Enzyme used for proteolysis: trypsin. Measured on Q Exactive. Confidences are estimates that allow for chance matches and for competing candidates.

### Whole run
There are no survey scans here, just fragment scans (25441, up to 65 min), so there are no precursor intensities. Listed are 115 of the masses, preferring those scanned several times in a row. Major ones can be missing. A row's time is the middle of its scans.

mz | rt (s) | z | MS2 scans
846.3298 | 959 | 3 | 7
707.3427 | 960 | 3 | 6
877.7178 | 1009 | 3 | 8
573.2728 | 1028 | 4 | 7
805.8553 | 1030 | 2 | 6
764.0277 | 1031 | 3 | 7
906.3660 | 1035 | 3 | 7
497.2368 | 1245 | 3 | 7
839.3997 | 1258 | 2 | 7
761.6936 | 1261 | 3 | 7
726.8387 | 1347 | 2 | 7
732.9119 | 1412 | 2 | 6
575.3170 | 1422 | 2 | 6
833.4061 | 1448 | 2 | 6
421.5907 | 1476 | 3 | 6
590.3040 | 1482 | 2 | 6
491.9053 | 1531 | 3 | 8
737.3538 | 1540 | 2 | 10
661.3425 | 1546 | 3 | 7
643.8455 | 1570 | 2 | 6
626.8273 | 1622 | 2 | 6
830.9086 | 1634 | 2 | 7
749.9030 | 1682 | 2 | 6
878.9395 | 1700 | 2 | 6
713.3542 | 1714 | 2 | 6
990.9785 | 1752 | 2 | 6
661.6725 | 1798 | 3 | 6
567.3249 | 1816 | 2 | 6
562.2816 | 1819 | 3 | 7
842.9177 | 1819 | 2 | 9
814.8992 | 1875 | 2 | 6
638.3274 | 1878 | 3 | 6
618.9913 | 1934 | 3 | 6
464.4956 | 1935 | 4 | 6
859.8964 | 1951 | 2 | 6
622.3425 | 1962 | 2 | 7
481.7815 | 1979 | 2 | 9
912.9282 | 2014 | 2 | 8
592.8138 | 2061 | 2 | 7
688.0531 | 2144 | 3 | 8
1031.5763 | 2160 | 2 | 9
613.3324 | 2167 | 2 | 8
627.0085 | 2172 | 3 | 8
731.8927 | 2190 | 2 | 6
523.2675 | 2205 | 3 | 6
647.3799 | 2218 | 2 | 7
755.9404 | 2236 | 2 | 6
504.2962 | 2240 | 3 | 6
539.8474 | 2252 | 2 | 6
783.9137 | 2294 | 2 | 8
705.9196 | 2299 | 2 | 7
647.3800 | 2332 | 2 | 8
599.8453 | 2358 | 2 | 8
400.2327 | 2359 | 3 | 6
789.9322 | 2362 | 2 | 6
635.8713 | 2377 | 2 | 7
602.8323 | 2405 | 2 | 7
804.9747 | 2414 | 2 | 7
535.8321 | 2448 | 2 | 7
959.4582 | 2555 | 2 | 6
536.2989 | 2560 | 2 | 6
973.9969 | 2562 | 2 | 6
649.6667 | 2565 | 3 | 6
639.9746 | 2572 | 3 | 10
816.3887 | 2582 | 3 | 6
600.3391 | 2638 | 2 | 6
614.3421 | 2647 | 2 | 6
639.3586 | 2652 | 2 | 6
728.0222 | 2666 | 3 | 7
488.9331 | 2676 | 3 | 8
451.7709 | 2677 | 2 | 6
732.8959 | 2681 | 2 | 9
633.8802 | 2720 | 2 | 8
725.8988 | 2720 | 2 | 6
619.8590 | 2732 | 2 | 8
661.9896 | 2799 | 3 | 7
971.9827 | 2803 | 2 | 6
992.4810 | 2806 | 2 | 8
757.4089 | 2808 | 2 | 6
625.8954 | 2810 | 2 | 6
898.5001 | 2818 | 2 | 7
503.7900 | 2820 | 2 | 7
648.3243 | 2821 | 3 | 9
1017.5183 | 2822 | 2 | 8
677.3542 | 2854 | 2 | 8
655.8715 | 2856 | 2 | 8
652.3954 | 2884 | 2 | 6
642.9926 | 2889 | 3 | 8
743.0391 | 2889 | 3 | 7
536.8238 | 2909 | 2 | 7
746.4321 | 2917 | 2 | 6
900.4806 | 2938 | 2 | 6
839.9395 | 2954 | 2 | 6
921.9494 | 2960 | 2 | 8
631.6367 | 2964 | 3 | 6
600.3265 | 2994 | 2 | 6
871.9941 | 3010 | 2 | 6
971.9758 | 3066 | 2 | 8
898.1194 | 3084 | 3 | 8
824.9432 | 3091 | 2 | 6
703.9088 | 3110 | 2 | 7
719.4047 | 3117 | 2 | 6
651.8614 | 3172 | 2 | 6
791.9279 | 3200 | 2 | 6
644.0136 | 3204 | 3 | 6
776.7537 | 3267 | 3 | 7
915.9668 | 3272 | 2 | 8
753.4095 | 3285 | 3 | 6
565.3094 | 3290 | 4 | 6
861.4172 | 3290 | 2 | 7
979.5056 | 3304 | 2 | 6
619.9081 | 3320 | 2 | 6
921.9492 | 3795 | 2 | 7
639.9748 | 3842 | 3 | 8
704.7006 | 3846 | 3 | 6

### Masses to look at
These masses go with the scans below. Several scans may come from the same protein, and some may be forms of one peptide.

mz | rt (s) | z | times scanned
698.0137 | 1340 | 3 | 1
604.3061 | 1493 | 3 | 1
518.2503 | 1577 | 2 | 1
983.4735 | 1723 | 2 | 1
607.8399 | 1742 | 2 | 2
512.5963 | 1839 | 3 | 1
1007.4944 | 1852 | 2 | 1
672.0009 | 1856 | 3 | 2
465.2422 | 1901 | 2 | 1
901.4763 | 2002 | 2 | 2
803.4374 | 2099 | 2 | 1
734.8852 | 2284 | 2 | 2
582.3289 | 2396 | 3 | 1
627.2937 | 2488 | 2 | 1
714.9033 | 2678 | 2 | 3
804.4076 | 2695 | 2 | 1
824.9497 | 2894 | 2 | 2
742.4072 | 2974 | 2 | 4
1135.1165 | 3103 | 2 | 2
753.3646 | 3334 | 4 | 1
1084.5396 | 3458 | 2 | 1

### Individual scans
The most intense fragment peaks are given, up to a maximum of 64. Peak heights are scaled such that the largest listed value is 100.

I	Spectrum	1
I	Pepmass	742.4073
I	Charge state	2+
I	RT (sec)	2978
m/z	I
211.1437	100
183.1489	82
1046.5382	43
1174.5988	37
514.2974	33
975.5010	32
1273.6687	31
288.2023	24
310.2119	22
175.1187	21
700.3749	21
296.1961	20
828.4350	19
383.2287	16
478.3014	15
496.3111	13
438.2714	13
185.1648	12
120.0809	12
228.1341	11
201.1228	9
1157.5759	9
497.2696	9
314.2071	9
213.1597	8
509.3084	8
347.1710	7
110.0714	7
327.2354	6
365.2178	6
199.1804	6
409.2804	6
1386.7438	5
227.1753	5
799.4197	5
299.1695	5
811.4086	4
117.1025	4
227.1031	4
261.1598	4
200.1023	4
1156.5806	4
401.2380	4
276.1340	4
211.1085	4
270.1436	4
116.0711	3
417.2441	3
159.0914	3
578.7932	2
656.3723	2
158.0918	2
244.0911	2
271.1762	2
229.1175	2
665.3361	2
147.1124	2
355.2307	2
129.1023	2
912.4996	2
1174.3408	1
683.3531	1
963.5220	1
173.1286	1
Fragment ions: 175.1187: y1+ +R, 288.2023: y2+ +I, 417.2441: y3+ +E, 514.2974: y4+ +P, 700.3749: y5+ +W, 828.4350: y6+ +Q, 975.5010: y7+ +F, 1046.5382: y8+ +A, 1174.5988: y9+ +Q, 1273.6687: y10+ +V, 1386.7438: y11+ +L, 211.1437: b2+ +PL, 310.2119: b3+ +V, 438.2714: b4+ +Q, 509.3084: b5+ +A, 656.3723: b6+ +F, 158.0918: y1-NH3+, 271.1762: y2-NH3+, 497.2696: y4-NH3+, 683.3531: y5-NH3+, 811.4086: y6-NH3+, 1156.5806: y9-H2O+, 1157.5759: y9-NH3+, 578.7932: y9-H2O++, 183.1489: a2+, 185.1648: LV-CO internal, 200.1023: QA internal, 213.1597: LV internal, 227.1031: PE internal, 228.1341: VQ internal, 276.1340: FQ internal, 299.1695: VQA internal, 347.1710: QAF internal, 120.0809: Imm-F, 159.0914: Imm-W
Candidate: PLVQAFQWPEIR (high)

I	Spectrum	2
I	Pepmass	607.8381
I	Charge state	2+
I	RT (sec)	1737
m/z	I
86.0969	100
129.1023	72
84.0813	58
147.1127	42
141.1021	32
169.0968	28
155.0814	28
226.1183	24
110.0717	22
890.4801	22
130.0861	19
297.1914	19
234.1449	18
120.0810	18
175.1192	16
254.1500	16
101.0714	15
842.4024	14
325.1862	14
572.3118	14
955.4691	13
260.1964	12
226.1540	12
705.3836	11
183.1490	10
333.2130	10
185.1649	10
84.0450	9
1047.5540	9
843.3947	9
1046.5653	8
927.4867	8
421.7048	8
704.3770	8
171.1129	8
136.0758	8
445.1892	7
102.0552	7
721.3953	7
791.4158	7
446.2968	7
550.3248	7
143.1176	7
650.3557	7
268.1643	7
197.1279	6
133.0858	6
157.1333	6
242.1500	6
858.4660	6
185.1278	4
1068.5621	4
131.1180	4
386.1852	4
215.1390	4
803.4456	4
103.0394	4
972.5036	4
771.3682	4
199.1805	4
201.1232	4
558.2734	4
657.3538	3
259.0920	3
Fragment ions: 147.1127: y1+ +K, 234.1449: y2+ +S, 333.2130: y3+ +V, 446.2968: y4+ +I, 704.3770: y6+ +EE, 803.4456: y7+ +V, 890.4801: y8+ +S, 1046.5653: y10+ +GV, 572.3118: y11++ +P, 169.0968: b2+ +AP, 226.1183: b3+ +G, 325.1862: b4+ +V, 1068.5621: b11+, 129.1023: y1-H2O+, 130.0861: y1-NH3+, 141.1021: a2+, 297.1914: a4+, 254.1500: PGV internal, 445.1892: SVEE internal, 84.0450: Imm-E-H2O, 84.0813: Imm-K-NH3, 86.0969: Imm-L/I, 102.0552: Imm-E
Candidate: APGVSVEEIVSK (fairly high)

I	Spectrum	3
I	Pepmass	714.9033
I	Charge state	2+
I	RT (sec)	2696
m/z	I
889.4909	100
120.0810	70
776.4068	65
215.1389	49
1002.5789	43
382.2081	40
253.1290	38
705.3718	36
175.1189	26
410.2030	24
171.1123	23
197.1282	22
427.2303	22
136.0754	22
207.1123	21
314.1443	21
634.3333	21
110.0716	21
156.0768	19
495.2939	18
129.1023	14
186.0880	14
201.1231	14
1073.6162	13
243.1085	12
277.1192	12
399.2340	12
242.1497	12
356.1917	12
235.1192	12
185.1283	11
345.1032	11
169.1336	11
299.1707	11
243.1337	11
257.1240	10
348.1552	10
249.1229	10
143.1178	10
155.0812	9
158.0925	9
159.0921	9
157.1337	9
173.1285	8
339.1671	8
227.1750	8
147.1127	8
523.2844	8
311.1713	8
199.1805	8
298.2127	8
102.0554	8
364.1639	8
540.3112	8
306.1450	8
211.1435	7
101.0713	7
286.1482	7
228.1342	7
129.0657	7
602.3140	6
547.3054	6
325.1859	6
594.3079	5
Fragment ions: 175.1189: y1+ +R, 547.3054: y5+, 634.3333: y6+ +S, 705.3718: y7+ +A, 776.4068: y8+ +A, 889.4909: y9+ +L, 1002.5789: y10+ +L, 1073.6162: y11+ +A, 171.1123: b2+ +LG, 242.1497: b3+ +A, 356.1917: b4+ +N, 427.2303: b5+ +A, 540.3112: b6+ +L, 158.0925: y1-NH3+, 399.2340: y4-NH3+, 339.1671: b4-NH3+, 410.2030: b5-NH3+, 523.2844: b6-NH3+, 143.1178: a2+, 101.0713: GA-CO internal, 129.0657: GA internal, 157.1337: AL-CO internal, 185.1283: AL internal, 186.0880: AN internal, 199.1805: LL-CO internal, 227.1750: LL internal, 243.1085: GAN internal, 257.1240: ANA internal, 298.2127: ALL internal, 299.1707: NAL internal, 314.1443: GANA internal
Candidate: LGANALLAASMAVAR (high)

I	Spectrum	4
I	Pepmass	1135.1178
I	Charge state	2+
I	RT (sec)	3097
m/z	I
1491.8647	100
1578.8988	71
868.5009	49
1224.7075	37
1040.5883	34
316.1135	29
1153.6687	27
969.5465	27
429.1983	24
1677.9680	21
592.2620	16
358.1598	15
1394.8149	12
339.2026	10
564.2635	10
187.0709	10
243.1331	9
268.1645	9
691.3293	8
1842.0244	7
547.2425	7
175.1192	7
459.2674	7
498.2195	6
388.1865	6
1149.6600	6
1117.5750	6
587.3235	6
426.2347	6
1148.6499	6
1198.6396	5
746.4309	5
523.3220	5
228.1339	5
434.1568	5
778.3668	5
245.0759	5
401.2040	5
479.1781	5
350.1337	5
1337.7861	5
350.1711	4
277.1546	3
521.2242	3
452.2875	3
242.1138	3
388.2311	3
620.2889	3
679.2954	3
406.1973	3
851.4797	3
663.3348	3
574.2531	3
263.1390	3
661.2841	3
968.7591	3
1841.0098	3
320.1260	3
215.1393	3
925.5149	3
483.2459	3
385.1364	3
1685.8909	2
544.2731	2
Fragment ions: 175.1192: y1+ +R, 388.2311: y4+ +AAA, 459.2674: y5+ +A, 587.3235: y6+ +Q, 868.5009: y9+ +PAL, 969.5465: y10+ +T, 1040.5883: y11+ +A, 1153.6687: y12+ +L, 1224.7075: y13+ +A, 1337.7861: y14+ +L, 1394.8149: y15+ +G, 1491.8647: y16+ +P, 746.4309: y16++, 1578.8988: y17+ +S, 1677.9680: y18+ +V, 187.0709: b2+ +AD, 316.1135: b3+ +E, 429.1983: b4+ +L, 592.2620: b5+ +Y, 691.3293: b6+ +V, 778.3668: b7+ +S, 851.4797: y9-NH3+, 574.2531: b5-H2O+, 401.2040: a4+, 564.2635: a5+, 663.3348: a6+, 215.1393: EL-CO internal, 242.1138: SPG internal, 243.1331: EL internal, 245.0759: DE internal, 263.1390: YV internal, 268.1645: PGL internal, 277.1546: LY internal, 339.2026: PGLA internal, 350.1711: YVS internal, 358.1598: DEL internal, 388.1865: ELY-H2O internal, 406.1973: ELY internal, 452.2875: PGLAL internal, 521.2242: DELY internal, 523.3220: PGLALA internal
Candidate: ADELYVSPGLALATPALQAAAAR (high)

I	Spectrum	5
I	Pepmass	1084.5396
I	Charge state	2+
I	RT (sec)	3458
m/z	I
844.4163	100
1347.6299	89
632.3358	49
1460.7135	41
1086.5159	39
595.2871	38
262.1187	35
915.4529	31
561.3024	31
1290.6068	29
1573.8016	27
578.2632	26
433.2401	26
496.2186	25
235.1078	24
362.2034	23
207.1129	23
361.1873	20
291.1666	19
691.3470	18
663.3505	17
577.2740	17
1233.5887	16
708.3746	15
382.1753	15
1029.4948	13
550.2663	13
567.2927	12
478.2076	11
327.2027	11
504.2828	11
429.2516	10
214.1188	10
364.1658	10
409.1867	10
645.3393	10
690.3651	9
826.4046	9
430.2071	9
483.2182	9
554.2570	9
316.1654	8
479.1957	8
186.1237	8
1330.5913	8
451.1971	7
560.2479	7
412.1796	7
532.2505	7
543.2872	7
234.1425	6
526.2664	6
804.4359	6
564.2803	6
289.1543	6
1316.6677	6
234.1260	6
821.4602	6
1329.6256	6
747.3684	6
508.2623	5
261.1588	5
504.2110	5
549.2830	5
Fragment ions: 234.1425: y2+ +SK, 291.1666: y3+ +G, 362.2034: y4+ +A, 433.2401: y5+ +A, 504.2828: y6+ +A, 561.3024: y7+ +G, 632.3358: y8+ +A, 747.3684: y9+ +D, 844.4163: y10+ +P, 915.4529: y11+ +A, 1029.4948: y12+ +N, 1086.5159: y13+ +G, 1233.5887: y14+ +F, 1290.6068: y15+ +G, 1347.6299: y16+ +G, 1460.7135: y17+ +L, 1573.8016: y18+ +L, 235.1078: b2+ +SF, 382.1753: b3+ +F, 496.2186: b4+ +N, 595.2871: b5+ +V, 708.3746: b6+ +L, 821.4602: b7+ +L, 543.2872: y7-H2O+, 826.4046: y10-H2O+, 1329.6256: y16-H2O+, 1330.5913: y16-NH3+, 364.1658: b3-H2O+, 478.2076: b4-H2O+, 479.1957: b4-NH3+, 577.2740: b5-H2O+, 578.2632: b5-NH3+, 690.3651: b6-H2O+, 691.3470: b6-NH3+, 804.4359: b7-NH3+, 207.1129: a2+, 567.2927: a5+, 186.1237: NV-CO internal, 214.1188: NV internal, 234.1260: FN-CO internal, 262.1187: FN internal, 327.2027: NVL internal, 361.1873: FNV internal, 409.1867: FFN internal, 412.1796: PDAGA internal, 483.2182: PDAGAA internal
Candidate: SFFNVLLGGFGNAPDAGAAAGSK (high)

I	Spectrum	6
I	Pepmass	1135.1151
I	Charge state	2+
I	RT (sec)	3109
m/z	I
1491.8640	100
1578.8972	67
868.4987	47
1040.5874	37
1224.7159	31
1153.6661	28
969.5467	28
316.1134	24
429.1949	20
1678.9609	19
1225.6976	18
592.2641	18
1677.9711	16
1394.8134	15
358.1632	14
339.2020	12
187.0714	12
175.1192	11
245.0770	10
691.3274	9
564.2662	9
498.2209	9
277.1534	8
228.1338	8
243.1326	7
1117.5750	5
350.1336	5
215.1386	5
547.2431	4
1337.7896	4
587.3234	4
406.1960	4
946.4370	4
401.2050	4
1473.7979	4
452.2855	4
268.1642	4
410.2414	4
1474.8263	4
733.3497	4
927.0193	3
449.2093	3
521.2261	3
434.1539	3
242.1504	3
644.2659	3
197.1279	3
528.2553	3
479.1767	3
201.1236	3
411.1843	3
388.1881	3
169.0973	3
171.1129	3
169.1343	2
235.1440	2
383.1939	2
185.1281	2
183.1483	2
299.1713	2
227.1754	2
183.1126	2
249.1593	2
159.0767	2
The same precursor as scan 4 and at about the same time. The peaks in common include scan 4's y11+, y12+, y13+, y14+, y15+, y16+, y17+ and y18+.
Fragment ions: 175.1192: y1+ +R, 587.3234: y6+, 868.4987: y9+ +PAL, 969.5467: y10+ +T, 1040.5874: y11+ +A, 1153.6661: y12+ +L, 1224.7159: y13+ +A, 1337.7896: y14+ +L, 1394.8134: y15+ +G, 1491.8640: y16+ +P, 1578.8972: y17+ +S, 1677.9711: y18+ +V, 187.0714: b2+ +AD, 316.1134: b3+ +E, 429.1949: b4+ +L, 592.2641: b5+ +Y, 691.3274: b6+ +V, 1474.8263: y16-NH3+, 411.1843: b4-H2O+, 159.0767: a2+, 401.2050: a4+, 564.2662: a5+, 169.0973: PA internal, 171.1129: GL internal, 185.1281: LA internal, 215.1386: EL-CO internal, 242.1504: LQ internal, 243.1326: EL internal, 245.0770: DE internal, 249.1593: LY-CO internal, 268.1642: PGL internal, 277.1534: LY internal, 339.2020: PGLA internal, 358.1632: DEL internal, 388.1881: ELY-H2O internal, 406.1960: ELY internal, 410.2414: PALQ internal, 452.2855: PGLAL internal, 521.2261: DELY internal, 1678.9609: y18+ M+1
Candidate: ADELYVSPGLALATPALQAAAAR (high)

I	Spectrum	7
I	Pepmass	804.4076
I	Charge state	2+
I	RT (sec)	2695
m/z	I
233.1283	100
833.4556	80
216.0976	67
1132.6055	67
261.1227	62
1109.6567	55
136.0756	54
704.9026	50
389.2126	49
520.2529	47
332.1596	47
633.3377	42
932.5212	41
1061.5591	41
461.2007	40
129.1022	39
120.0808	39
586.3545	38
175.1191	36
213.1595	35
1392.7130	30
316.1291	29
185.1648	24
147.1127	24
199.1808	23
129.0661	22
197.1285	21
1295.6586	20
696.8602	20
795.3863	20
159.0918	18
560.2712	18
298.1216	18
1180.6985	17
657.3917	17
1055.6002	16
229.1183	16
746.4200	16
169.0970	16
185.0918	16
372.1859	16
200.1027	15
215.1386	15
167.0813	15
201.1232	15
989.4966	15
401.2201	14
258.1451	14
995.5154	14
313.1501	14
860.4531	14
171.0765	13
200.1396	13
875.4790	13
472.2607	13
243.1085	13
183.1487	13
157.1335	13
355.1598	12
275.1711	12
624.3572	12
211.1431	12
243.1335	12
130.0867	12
Fragment ions: 147.1127: y1+ +K, 275.1711: y2+ +Q, 389.2126: y3+ +N, 520.2529: y4+ +M, 633.3377: y5+ +L, 746.4200: y6+ +L, 833.4556: y7+ +S, 932.5212: y8+ +V, 1061.5591: y9+ +E, 1132.6055: y10+ +A, 1295.6586: y11+ +Y, 1392.7130: y12+ +P, 696.8602: y12++, 216.0976: b2+ +TN, 313.1501: b3+ +P, 129.1022: y1-H2O+, 130.0867: y1-NH3+, 258.1451: y2-NH3+, 372.1859: y3-NH3+, 332.1596: PYA internal, 461.2007: PYAE internal, 472.2607: LLMN internal, 560.2712: PYAEV internal, 136.0756: Imm-Y
Candidate: TNPYAEVSLLMNQK (high)

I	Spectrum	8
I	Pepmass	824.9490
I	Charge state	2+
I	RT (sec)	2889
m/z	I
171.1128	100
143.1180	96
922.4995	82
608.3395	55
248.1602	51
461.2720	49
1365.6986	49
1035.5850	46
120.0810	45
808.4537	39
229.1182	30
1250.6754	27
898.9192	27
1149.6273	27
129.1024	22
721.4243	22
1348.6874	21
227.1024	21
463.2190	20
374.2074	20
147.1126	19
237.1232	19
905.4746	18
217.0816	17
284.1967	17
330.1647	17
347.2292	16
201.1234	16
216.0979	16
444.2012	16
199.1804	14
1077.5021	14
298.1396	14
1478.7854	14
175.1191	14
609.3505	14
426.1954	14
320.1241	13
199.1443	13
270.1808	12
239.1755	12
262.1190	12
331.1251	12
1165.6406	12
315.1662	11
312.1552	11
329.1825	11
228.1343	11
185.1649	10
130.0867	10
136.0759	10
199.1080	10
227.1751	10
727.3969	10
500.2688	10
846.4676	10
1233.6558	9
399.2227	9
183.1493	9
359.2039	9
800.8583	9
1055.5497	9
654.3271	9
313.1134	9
Fragment ions: 147.1126: y1+ +K, 248.1602: y2+ +T, 347.2292: y3+ +V, 461.2720: y4+ +N, 608.3395: y5+ +F, 721.4243: y6+ +L, 808.4537: y7+ +S, 922.4995: y8+ +N, 1035.5850: y9+ +L, 1149.6273: y10+ +N, 1250.6754: y11+ +T, 1365.6986: y12+ +D, 1478.7854: y13+ +I, 171.1128: b2+ +AV, 284.1967: b3+ +I, 399.2227: b4+ +D, 500.2688: b5+ +T, 727.3969: b7+ +NL, 129.1024: y1-H2O+, 130.0867: y1-NH3+, 905.4746: y8-NH3+, 1233.6558: y11-NH3+, 143.1180: a2+, 201.1234: SL internal, 216.0979: TN internal, 217.0816: DT internal, 228.1343: NL internal, 229.1182: ID internal, 262.1190: FN internal, 312.1552: IDT-H2O internal, 313.1134: DTN-H2O internal, 315.1662: LNS internal, 329.1825: TNL internal, 330.1647: IDT internal, 331.1251: DTN internal, 120.0810: Imm-F
Candidate: AVIDTNLNSLFNVTK (high)

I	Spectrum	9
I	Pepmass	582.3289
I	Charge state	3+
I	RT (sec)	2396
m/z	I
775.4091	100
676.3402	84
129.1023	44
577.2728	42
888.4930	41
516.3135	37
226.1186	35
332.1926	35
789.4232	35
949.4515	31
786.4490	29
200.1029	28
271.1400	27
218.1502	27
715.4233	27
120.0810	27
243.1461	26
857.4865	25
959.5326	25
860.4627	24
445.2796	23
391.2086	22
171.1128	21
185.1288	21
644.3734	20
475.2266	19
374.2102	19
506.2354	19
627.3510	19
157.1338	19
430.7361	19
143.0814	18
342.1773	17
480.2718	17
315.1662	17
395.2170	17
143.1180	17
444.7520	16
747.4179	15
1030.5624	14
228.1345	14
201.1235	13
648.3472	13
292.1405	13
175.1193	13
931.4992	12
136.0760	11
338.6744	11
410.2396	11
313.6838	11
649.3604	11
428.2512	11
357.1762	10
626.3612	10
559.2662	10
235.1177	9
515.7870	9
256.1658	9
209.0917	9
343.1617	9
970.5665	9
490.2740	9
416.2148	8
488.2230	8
Fragment ions: 218.1502: y2+ +KA, 332.1926: y3+ +N, 445.2796: y4+ +L, 516.3135: y5+ +A, 644.3734: y6+ +Q, 786.4490: y8+ +AA, 857.4865: y9+ +A, 970.5665: y10+ +L, 391.2086: b4+, 490.2740: b5+ +V, 676.3402: b7+ +DA, 338.6744: b7++, 775.4091: b8+ +V, 888.4930: b9+ +L, 444.7520: b9++, 959.5326: b10+ +A, 480.2718: b10++, 1030.5624: b11+ +A, 515.7870: b11++, 201.1235: y2-NH3+, 315.1662: y3-NH3+, 428.2512: y4-NH3+, 627.3510: y6-NH3+, 648.3472: a7+, 747.4179: a8+, 143.0814: AA internal, 143.1180: AV-CO internal, 157.1338: LA-CO internal, 171.1128: AV internal, 185.1288: LA internal, 200.1029: AQ internal, 228.1345: LN internal, 243.1461: NK internal, 256.1658: LAA internal, 271.1400: AAQ internal, 292.1405: PGH internal, 342.1773: AAAQ internal, 506.2354: PGHVD internal, 577.2728: PGHVDA internal
Candidate: VPGHVDAVLAAAQALNKA (high)

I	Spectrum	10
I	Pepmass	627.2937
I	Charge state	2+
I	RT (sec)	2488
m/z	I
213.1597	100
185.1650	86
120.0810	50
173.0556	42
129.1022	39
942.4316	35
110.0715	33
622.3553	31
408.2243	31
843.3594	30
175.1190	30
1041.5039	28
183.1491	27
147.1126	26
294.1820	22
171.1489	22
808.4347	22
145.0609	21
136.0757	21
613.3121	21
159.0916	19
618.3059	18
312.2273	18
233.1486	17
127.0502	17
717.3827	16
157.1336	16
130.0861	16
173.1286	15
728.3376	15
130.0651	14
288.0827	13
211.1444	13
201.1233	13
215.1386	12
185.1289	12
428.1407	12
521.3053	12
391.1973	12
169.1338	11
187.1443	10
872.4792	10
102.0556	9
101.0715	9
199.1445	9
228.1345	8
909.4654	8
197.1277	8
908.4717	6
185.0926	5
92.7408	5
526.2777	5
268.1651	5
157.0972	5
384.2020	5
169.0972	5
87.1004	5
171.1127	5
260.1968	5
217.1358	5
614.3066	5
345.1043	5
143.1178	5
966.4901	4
Fragment ions: 147.1126: y1+ +K, 294.1820: y2+ +F, 408.2243: y3+ +N, 521.3053: y4+ +L, 622.3553: y5+ +T, 808.4347: y6+ +W, 173.0556: b2+ +N[+0.9840]G, 288.0827: b3+ +D, 345.1043: b4+ +G, 129.1022: y1-H2O+, 130.0861: y1-NH3+, 391.1973: y3-NH3+, 428.1407: b5-H2O+, 145.0609: a2+, 120.0810: Imm-F, 159.0916: Imm-W
Candidate: N[+0.9840]GDGTWTLNFK (high)

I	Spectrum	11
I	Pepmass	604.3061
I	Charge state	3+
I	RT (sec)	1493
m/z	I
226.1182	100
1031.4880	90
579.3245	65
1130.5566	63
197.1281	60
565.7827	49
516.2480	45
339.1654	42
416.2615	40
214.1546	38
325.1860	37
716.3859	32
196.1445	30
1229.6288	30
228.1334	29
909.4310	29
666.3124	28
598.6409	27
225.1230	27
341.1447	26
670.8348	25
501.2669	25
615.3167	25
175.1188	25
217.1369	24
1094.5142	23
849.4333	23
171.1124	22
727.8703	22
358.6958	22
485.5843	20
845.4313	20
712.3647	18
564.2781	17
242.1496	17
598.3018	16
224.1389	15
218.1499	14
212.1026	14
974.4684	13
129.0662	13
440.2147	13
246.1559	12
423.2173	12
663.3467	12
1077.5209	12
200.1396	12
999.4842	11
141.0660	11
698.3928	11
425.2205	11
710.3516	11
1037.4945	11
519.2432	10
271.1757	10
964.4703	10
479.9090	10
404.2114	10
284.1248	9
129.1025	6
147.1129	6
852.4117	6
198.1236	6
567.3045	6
Fragment ions: 175.1188: y1+ +R, 246.1559: y2+ +A, 416.2615: y4+ +AV, 579.3245: y5+ +Y, 716.3859: y6+ +H, 358.6958: y6++, 845.4313: y7+ +E, 423.2173: y7++, 974.4684: y8+ +E, 1031.4880: y9+ +G, 516.2480: y9++, 1130.5566: y10+ +V, 565.7827: y10++, 1229.6288: y11+ +V, 615.3167: y11++, 727.8703: y13++ +PQ, 485.5843: y13+++, 242.1496: b2+ +QL, 670.8348: y12-NH3++, 224.1389: b2-H2O+, 225.1230: b2-NH3+, 339.1654: b3-H2O+, 564.2781: b5-H2O+, 663.3467: b6-H2O+, 1077.5209: b10-H2O+, 214.1546: a2+, 598.3018: precursor-H2O+++, 171.1124: AV internal, 198.1236: PQ-CO internal, 200.1396: QV-CO internal, 226.1182: PQ internal, 228.1334: QV internal, 325.1860: PQV internal, 341.1447: DPQ internal, 440.2147: DPQV internal, 598.6409: precursor-H2O+++ M+1
Candidate: QLDPQVVGEEHYAVAR (high)

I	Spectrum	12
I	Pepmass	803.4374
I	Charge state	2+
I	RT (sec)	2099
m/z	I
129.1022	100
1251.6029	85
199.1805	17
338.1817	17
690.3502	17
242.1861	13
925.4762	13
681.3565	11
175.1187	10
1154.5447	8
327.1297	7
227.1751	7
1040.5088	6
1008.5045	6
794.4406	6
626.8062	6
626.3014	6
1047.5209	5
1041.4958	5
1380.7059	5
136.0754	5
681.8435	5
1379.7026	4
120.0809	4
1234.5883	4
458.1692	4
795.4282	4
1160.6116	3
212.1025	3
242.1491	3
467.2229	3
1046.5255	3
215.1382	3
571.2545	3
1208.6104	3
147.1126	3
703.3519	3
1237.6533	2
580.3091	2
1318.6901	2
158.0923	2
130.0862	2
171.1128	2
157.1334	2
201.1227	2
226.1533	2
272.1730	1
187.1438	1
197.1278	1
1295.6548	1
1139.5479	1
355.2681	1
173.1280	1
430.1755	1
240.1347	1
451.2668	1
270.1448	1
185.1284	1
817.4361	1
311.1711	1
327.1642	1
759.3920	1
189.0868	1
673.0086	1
Fragment ions: 175.1187: y1+ +R, 338.1817: y2+ +Y, 467.2229: y3+ +E, 580.3091: y4+ +L, 681.3565: y5+ +T, 794.4406: y6+ +I, 925.4762: y7+ +M, 1040.5088: y8+ +D, 1154.5447: y9+ +N, 1251.6029: y10+ +P, 626.3014: y10++, 1379.7026: y11+ +K, 690.3502: y11++, 227.1751: b2+ +IL, 355.2681: b3+ +K, 158.0923: y1-NH3+, 1234.5883: y10-NH3+, 681.8435: y11-NH3++, 199.1805: a2+, 187.1438: IT-CO internal, 197.1278: IT-H2O internal, 212.1025: PN internal, 215.1382: IT internal, 226.1533: KP internal, 242.1861: LK internal, 327.1297: PND internal, 458.1692: PNDM internal, 571.2545: PNDMI internal, 136.0754: Imm-Y, 626.8062: y10++ M+1, 1380.7059: y11+ M+1
Candidate: ILKPNDMITLEYR (high)

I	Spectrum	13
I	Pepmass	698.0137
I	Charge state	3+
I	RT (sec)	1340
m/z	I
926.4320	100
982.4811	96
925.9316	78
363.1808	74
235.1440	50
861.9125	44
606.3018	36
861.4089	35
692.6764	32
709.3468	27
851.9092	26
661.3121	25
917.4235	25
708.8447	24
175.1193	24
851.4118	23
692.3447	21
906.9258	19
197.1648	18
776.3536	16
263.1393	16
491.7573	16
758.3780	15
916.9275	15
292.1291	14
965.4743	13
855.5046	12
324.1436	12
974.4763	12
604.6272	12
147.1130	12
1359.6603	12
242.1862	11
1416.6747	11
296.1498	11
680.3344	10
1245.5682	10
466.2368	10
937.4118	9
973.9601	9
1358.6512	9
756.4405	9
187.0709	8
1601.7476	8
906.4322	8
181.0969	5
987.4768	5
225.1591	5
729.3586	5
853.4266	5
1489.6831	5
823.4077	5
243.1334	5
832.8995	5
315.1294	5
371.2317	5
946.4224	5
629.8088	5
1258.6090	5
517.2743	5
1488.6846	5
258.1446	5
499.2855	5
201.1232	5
Fragment ions: 147.1130: y1+ +K, 517.2743: y4+ +QNQ, 729.3586: y6+ +PD, 491.7573: y8++ +PR, 1258.6090: y10+ +FE, 629.8088: y10++, 1359.6603: y11+ +T, 680.3344: y11++, 1416.6747: y12+ +G, 708.8447: y12++, 758.3780: y13++ +V, 851.4118: y15++ +GE, 263.1393: b2+ +VY, 258.1446: y2-NH3+, 965.4743: y8-NH3+, 906.4322: y16-H2O++, 906.9258: y16-NH3++, 235.1440: a2+, 692.3447: precursor-NH3+++, 315.1294: QGE internal, 466.2368: PRPD internal, 692.6764: precursor-NH3+++ M+1, 709.3468: y12++ M+1, 851.9092: y15++ M+1
Candidate: VYQGEVGTFEPRPDQNQK (fairly high)

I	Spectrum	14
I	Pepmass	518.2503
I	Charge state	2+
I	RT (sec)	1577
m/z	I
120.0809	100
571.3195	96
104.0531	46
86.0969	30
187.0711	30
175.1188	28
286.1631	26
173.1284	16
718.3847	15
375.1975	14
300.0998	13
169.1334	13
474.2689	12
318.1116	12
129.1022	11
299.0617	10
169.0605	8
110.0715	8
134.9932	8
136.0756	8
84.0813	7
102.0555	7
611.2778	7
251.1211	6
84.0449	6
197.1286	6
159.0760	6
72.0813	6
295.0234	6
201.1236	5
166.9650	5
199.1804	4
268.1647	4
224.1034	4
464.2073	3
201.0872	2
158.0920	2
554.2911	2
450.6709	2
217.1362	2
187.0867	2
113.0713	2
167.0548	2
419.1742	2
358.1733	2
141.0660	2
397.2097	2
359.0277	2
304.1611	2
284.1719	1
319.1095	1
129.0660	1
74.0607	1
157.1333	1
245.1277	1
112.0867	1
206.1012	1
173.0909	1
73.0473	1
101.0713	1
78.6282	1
Fragment ions: 175.1188: y1+ +R, 304.1611: y2+ +E, 375.1975: y3+ +A, 474.2689: y4+ +V, 571.3195: y5+ +P, 286.1631: y5++, 718.3847: y6+ +F, 187.0711: b2+ +EG, 318.1116: b3+ +M, 158.0920: y1-NH3+, 358.1733: y3-NH3+, 554.2911: y5-NH3+, 169.0605: b2-H2O+, 300.0998: b3-H2O+, 102.0555: a1+, 159.0760: a2+, 169.1334: PV-CO internal, 173.0909: AE-CO internal, 197.1286: PV internal, 201.0872: AE internal, 245.1277: FP internal, 268.1647: PVA internal, 397.2097: PVAE internal, 72.0813: Imm-V, 84.0449: Imm-E-H2O, 104.0531: Imm-M, 112.0867: Imm-R-NH3, 120.0809: Imm-F
Candidate: EGMFPVAER (high)

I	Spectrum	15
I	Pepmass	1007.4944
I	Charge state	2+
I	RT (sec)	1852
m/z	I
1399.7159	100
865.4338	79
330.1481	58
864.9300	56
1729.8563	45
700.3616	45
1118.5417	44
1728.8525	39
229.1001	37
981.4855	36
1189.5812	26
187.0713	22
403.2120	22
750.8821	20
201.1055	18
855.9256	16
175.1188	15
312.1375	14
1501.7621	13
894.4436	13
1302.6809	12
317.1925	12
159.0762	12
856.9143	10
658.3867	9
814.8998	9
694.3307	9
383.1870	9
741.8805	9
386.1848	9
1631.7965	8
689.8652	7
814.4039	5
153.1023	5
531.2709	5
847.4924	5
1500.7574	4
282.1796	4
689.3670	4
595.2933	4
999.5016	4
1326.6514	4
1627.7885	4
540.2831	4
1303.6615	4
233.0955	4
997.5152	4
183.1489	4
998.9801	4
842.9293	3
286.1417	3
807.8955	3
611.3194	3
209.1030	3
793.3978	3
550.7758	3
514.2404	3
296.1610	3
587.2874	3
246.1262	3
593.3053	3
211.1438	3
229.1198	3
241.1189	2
Fragment ions: 175.1188: y1+ +R, 403.2120: y3+ +PM, 531.2709: y4+ +Q, 694.3307: y5+ +Y, 793.3978: y6+ +V, 894.4436: y7+ +T, 981.4855: y8+ +S, 1118.5417: y9+ +H, 1189.5812: y10+ +A, 595.2933: y10++, 1302.6809: y11+ +I, 1399.7159: y12+ +P, 700.3616: y12++, 1500.7574: y13+ +T, 750.8821: y13++, 1631.7965: y14+ +M, 1728.8525: y15+ +P, 864.9300: y15++, 187.0713: b2+ +DA, 286.1417: b3+ +V, 383.1870: b4+ +P, 514.2404: b5+ +M, 386.1848: y3-NH3+, 550.7758: y9-H2O++, 741.8805: y13-H2O++, 807.8955: y14-NH3++, 855.9256: y15-H2O++, 159.0762: a2+, 998.9801: precursor-NH3++, 183.1489: PI-CO internal, 201.1055: PM-CO internal, 209.1030: AH internal, 211.1438: PI internal, 229.1001: PM internal, 233.0955: MT internal, 282.1796: PIA internal, 312.1375: PMT-H2O internal, 330.1481: PMT internal, 540.2831: PMTPI internal, 611.3194: PMTPIA internal, 865.4338: y15++ M+1, 1729.8563: y15+ M+1
Candidate: DAVPMTPIAHSTVYQPMR (high)

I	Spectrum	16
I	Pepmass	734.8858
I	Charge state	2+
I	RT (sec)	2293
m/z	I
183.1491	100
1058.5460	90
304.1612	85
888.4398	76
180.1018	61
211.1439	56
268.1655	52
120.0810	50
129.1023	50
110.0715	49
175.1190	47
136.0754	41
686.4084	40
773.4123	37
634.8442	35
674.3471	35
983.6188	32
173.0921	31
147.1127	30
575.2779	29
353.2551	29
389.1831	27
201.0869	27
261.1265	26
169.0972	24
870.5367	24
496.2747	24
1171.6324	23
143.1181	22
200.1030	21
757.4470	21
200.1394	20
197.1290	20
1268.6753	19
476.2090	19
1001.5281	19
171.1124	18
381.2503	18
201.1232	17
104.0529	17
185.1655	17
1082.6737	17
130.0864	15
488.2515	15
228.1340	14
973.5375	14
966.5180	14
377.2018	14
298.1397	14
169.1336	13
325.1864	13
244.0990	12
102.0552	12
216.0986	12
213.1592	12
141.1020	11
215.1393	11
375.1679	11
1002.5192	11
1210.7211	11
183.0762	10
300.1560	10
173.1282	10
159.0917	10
Fragment ions: 175.1190: y1+ +R, 304.1612: y2+ +E, 476.2090: y4+ +GD, 575.2779: y5+ +V, 674.3471: y6+ +V, 773.4123: y7+ +V, 888.4398: y8+ +D, 1001.5281: y9+ +I, 1058.5460: y10+ +G, 1171.6324: y11+ +L, 1268.6753: y12+ +P, 634.8442: y12++, 201.0869: b2+ +AE, 298.1397: b3+ +P, 183.0762: b2-H2O+, 173.0921: a2+, 268.1655: PLG internal, 381.2503: PLGI internal, 496.2747: PLGID internal, 102.0552: Imm-E
Candidate: AEPLGIDVVVGDER (high)

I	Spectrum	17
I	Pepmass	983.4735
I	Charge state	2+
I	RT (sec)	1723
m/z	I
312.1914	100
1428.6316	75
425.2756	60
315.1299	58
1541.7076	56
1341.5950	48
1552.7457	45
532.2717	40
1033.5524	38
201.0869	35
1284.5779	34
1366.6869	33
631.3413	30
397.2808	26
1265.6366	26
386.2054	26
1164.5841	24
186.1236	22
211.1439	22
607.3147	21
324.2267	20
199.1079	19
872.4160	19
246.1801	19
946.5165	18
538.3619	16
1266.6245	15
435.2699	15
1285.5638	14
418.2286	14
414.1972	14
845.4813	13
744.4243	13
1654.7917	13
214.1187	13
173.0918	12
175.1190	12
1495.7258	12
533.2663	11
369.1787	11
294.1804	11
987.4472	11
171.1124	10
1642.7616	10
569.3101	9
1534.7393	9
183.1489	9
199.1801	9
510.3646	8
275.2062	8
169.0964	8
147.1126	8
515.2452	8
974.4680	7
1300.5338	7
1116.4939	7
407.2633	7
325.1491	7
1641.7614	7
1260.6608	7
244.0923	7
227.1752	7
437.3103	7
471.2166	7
Fragment ions: 147.1126: y1+ +K, 246.1801: y2+ +V, 418.2286: y4+ +GD, 532.2717: y5+ +N, 631.3413: y6+ +V, 744.4243: y7+ +L, 845.4813: y8+ +T, 946.5165: y9+ +T, 1033.5524: y10+ +S, 1164.5841: y11+ +M, 1265.6366: y12+ +T, 1366.6869: y13+ +T, 1495.7258: y14+ +E, 1552.7457: y15+ +G, 201.0869: b2+ +AE, 315.1299: b3+ +N, 414.1972: b4+ +V, 471.2166: b5+ +G, 515.2452: y5-NH3+, 1534.7393: y15-H2O+, 173.0918: a2+, 386.2054: a4+, 974.4680: precursor-H2O++
Candidate: AENVGETTMSTTLVNGDVK (high)
Looks chimeric with: TPLIISGPAEDSSEMYKK, 2+, precursor 983.50. Ions: 199.1079: b2+, 275.2062: y2+, 312.1914: b3+, 425.2756: b4+, 538.3619: b5+, 569.3101: y4+, 872.4160: y7+, 987.4472: y8+, 1284.5779: y11+, 1341.5950: y12+, 1428.6316: y13+, 1541.7076: y14+, 1654.7917: y15+

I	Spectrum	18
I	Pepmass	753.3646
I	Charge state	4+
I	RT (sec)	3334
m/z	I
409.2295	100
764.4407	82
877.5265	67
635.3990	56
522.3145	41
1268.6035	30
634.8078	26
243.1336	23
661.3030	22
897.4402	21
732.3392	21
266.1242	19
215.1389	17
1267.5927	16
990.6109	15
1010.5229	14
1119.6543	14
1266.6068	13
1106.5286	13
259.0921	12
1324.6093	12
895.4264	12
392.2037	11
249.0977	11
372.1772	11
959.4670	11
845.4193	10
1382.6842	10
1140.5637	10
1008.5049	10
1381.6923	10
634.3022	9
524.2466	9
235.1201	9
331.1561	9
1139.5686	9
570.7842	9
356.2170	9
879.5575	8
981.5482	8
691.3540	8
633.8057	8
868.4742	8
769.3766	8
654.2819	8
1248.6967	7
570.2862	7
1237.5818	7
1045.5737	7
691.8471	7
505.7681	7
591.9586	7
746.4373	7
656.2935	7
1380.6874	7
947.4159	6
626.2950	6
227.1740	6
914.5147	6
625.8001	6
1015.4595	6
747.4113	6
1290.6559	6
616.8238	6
Fragment ions: 524.2466: y4+, 661.3030: y5+ +H, 331.1561: y5++, 732.3392: y6+ +A, 845.4193: y7+ +L, 959.4670: y8+ +N, 1106.5286: y9+ +F, 1237.5818: y10+ +M, 1324.6093: y11+ +S, 1015.4595: y16++, 266.1242: b2+ +HQ, 868.4742: b8+, 981.5482: b9+ +I, 616.8238: b11++ +HN, 591.9586: b15+++, 249.0977: b2-NH3+
Candidate: HQFITLAGIHNMWHSMFNLAHDYAR (high)
Looks chimeric with: TTNTHTLQIEEILELLPHR, 3+, precursor 753.41. Ions: 409.2295: y3+, 522.3145: y4+, 635.3990: y5+, 764.4407: y6+, 877.5265: y7+, 897.4402: b8+, 990.6109: y8+, 1010.5229: b9+, 1119.6543: y9+, 1139.5686: b10+, 1248.6967: y10+, 1268.6035: b11+, 1381.6923: b12+

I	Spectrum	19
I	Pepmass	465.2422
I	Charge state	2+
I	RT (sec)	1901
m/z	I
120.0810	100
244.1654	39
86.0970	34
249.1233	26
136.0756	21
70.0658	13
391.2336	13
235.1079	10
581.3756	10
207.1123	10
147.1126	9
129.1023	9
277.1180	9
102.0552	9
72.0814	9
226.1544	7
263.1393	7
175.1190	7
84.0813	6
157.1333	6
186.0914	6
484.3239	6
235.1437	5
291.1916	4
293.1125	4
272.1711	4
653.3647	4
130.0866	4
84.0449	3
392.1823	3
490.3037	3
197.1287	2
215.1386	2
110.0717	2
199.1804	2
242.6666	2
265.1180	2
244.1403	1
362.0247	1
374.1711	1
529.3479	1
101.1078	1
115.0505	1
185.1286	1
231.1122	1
Fragment ions: 147.1126: y1+ +K, 244.1654: y2+ +P, 391.2336: y3+ +F, 490.3037: y4+ +V, 653.3647: y5+ +Y, 277.1180: b2+ +FE, 129.1023: y1-H2O+, 130.0866: y1-NH3+, 226.1544: y2-H2O+, 249.1233: a2+, 235.1437: YV-CO internal, 263.1393: YV internal, 265.1180: EY-CO internal, 293.1125: EY internal, 374.1711: EYV-H2O internal, 392.1823: EYV internal, 70.0658: Imm-P, 72.0814: Imm-V, 84.0449: Imm-E-H2O, 84.0813: Imm-K-NH3, 101.1078: Imm-K, 102.0552: Imm-E, 120.0810: Imm-F, 136.0756: Imm-Y
Candidate: FEYVFPK (high)

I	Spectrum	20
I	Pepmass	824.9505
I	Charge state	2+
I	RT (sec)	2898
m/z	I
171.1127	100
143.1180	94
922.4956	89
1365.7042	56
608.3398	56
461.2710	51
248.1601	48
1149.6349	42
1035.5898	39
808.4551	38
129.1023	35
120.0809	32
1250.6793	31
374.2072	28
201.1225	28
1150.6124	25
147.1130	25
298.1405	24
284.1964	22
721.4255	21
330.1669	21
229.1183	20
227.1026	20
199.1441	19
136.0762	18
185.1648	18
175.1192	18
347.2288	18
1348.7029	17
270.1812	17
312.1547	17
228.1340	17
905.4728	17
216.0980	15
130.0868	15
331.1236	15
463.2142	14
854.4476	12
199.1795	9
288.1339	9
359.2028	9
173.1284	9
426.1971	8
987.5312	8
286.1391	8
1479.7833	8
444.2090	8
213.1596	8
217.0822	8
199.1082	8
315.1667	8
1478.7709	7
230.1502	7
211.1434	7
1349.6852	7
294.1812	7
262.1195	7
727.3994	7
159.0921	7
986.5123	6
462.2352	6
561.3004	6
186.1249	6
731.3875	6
The same precursor as scan 8 and at about the same time. The peaks in common include scan 8's y6+, y7+, y8+, y9+, y10+, y11+, y12+ and y13+.
Fragment ions: 147.1130: y1+ +K, 248.1601: y2+ +T, 347.2288: y3+ +V, 461.2710: y4+ +N, 608.3398: y5+ +F, 721.4255: y6+ +L, 808.4551: y7+ +S, 922.4956: y8+ +N, 1035.5898: y9+ +L, 1149.6349: y10+ +N, 1250.6793: y11+ +T, 1365.7042: y12+ +D, 1478.7709: y13+ +I, 171.1127: b2+ +AV, 284.1964: b3+ +I, 727.3994: b7+, 129.1023: y1-H2O+, 130.0868: y1-NH3+, 230.1502: y2-H2O+, 905.4728: y8-NH3+, 731.3875: y13-NH3++, 143.1180: a2+, 173.1284: SL-CO internal, 185.1648: VI-CO internal, 201.1225: SL internal, 213.1596: VI internal, 216.0980: TN internal, 217.0822: DT internal, 228.1340: NL internal, 229.1183: ID internal, 262.1195: FN internal, 312.1547: IDT-H2O internal, 315.1667: LNS internal, 330.1669: IDT internal, 331.1236: DTN internal, 444.2090: IDTN internal, 462.2352: NSLF internal, 120.0809: Imm-F, 1479.7833: y13+ M+1
Candidate: AVIDTNLNSLFNVTK (high)

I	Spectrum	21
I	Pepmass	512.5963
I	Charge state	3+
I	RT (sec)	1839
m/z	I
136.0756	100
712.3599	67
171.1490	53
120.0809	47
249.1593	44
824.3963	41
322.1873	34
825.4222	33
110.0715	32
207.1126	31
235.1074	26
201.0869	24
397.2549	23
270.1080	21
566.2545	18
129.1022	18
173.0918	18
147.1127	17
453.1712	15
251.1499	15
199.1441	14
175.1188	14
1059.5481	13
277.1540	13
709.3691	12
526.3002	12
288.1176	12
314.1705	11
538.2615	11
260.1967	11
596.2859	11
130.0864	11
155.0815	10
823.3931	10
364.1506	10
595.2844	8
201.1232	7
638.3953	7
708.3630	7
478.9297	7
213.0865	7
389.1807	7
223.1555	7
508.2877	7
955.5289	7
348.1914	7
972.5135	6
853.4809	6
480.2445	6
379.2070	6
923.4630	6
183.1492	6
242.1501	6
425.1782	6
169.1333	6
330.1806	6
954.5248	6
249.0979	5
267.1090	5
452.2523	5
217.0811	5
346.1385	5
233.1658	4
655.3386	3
Fragment ions: none
Candidate: no reliable match

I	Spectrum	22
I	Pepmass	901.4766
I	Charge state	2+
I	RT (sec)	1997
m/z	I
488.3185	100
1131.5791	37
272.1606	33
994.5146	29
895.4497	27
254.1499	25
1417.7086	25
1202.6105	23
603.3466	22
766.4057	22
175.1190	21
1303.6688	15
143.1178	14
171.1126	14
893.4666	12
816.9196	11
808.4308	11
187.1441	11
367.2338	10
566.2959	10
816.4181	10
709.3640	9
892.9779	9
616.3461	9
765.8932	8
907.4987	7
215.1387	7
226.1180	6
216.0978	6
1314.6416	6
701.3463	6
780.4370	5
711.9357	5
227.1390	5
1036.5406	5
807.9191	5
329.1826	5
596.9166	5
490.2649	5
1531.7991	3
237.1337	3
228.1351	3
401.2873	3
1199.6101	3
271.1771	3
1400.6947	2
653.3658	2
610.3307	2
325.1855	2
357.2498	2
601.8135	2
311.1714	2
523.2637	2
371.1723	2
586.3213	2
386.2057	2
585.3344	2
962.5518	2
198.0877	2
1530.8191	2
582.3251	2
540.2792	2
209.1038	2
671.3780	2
Fragment ions: 175.1190: y1+ +R, 401.2873: y3+ +LI, 488.3185: y4+ +S, 603.3466: y5+ +N[+0.9840], 766.4057: y6+ +Y, 895.4497: y7+ +E, 994.5146: y8+ +V, 1131.5791: y9+ +H, 566.2959: y9++, 1202.6105: y10+ +A, 601.8135: y10++, 1303.6688: y11+ +T, 1417.7086: y12+ +N, 709.3640: y12++, 1530.8191: y13+ +I, 765.8932: y13++, 816.4181: y14++ +T, 171.1126: b2+ +GI, 272.1606: b3+ +T, 671.3780: b7+, 808.4308: b8+ +H, 907.4987: b9+ +V, 1036.5406: b10+ +E, 1199.6101: b11+ +Y, 1314.6416: b12+ +N[+0.9840], 701.3463: b13++ +S, 271.1771: y2-NH3+, 585.3344: y5-H2O+, 586.3213: y5-NH3+, 1400.6947: y12-NH3+, 807.9191: y14-NH3++, 254.1499: b3-H2O+, 367.2338: b4-H2O+, 582.3251: b6-H2O+, 653.3658: b7-H2O+, 143.1178: a2+, 780.4370: a8+, 892.9779: precursor-NH3++, 187.1441: IT-CO internal, 198.0877: NT-H2O internal, 209.1038: AH internal, 215.1387: IT internal, 216.0978: NT internal, 228.1351: IN internal, 237.1337: HV internal, 311.1714: TIN-H2O internal, 329.1826: TIN internal, 816.9196: y14++ M+1
Candidate: GITINTAHVEYN[+0.9840]SLIR (high)

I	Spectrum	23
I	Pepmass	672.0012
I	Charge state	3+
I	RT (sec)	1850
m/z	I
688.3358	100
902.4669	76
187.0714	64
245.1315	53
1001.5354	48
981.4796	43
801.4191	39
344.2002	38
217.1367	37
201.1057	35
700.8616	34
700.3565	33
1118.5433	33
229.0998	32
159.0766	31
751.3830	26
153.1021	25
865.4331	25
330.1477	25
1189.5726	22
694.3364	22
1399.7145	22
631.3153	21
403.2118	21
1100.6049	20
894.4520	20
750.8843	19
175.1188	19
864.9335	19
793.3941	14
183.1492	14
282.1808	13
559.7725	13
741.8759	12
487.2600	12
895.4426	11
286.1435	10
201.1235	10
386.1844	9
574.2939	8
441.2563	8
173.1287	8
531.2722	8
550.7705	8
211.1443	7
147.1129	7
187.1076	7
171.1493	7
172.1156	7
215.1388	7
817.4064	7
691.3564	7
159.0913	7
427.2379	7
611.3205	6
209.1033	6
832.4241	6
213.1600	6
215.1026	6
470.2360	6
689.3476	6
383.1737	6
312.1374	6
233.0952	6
Same neutral mass as scan 15, at another charge and at about the same time. The peaks in common include that scan's y7+, y8+, y9+, y10+, y12+, y12++, y13++ and y15++.
Fragment ions: 175.1188: y1+ +R, 403.2118: y3+ +PM, 531.2722: y4+ +Q, 694.3364: y5+ +Y, 793.3941: y6+ +V, 894.4520: y7+ +T, 981.4796: y8+ +S, 1118.5433: y9+ +H, 559.7725: y9++, 1189.5726: y10+ +A, 1399.7145: y12+ +PI, 700.3565: y12++, 750.8843: y13++ +T, 864.9335: y15++ +PM, 187.0714: b2+ +DA, 286.1435: b3+ +V, 386.1844: y3-NH3+, 550.7705: y9-H2O++, 691.3564: y12-H2O++, 741.8759: y13-H2O++, 159.0766: a2+, 282.1808: PIA internal, 312.1374: PMT-H2O internal, 330.1477: PMT internal, 611.3205: PMTPIA internal, 700.8616: y12++ M+1, 751.3830: y13++ M+1, 865.4331: y15++ M+1
Candidate: DAVPMTPIAHSTVYQPMR (high)

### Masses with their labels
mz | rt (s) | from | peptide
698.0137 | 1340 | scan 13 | VYQGEVGTFEPRPDQNQK
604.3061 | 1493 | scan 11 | QLDPQVVGEEHYAVAR
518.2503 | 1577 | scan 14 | EGMFPVAER
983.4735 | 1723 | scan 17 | AENVGETTMSTTLVNGDVK
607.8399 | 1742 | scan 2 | APGVSVEEIVSK
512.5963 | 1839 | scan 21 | unknown
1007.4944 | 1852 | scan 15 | DAVPMTPIAHSTVYQPMR
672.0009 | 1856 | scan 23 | DAVPMTPIAHSTVYQPMR
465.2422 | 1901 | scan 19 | FEYVFPK
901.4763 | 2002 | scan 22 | GITINTAHVEYN[+0.9840]SLIR
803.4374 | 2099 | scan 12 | ILKPNDMITLEYR
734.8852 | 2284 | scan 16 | AEPLGIDVVVGDER
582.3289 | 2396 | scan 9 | VPGHVDAVLAAAQALNKA
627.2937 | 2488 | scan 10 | N[+0.9840]GDGTWTLNFK
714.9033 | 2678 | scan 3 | LGANALLAASMAVAR
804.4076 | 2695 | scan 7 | TNPYAEVSLLMNQK
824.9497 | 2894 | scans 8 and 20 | AVIDTNLNSLFNVTK
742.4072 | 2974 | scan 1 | PLVQAFQWPEIR
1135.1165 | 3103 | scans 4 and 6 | ADELYVSPGLALATPALQAAAAR
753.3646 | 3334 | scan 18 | HQFITLAGIHNMWHSMFNLAHDYAR
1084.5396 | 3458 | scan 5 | SFFNVLLGGFGNAPDAGAAAGSK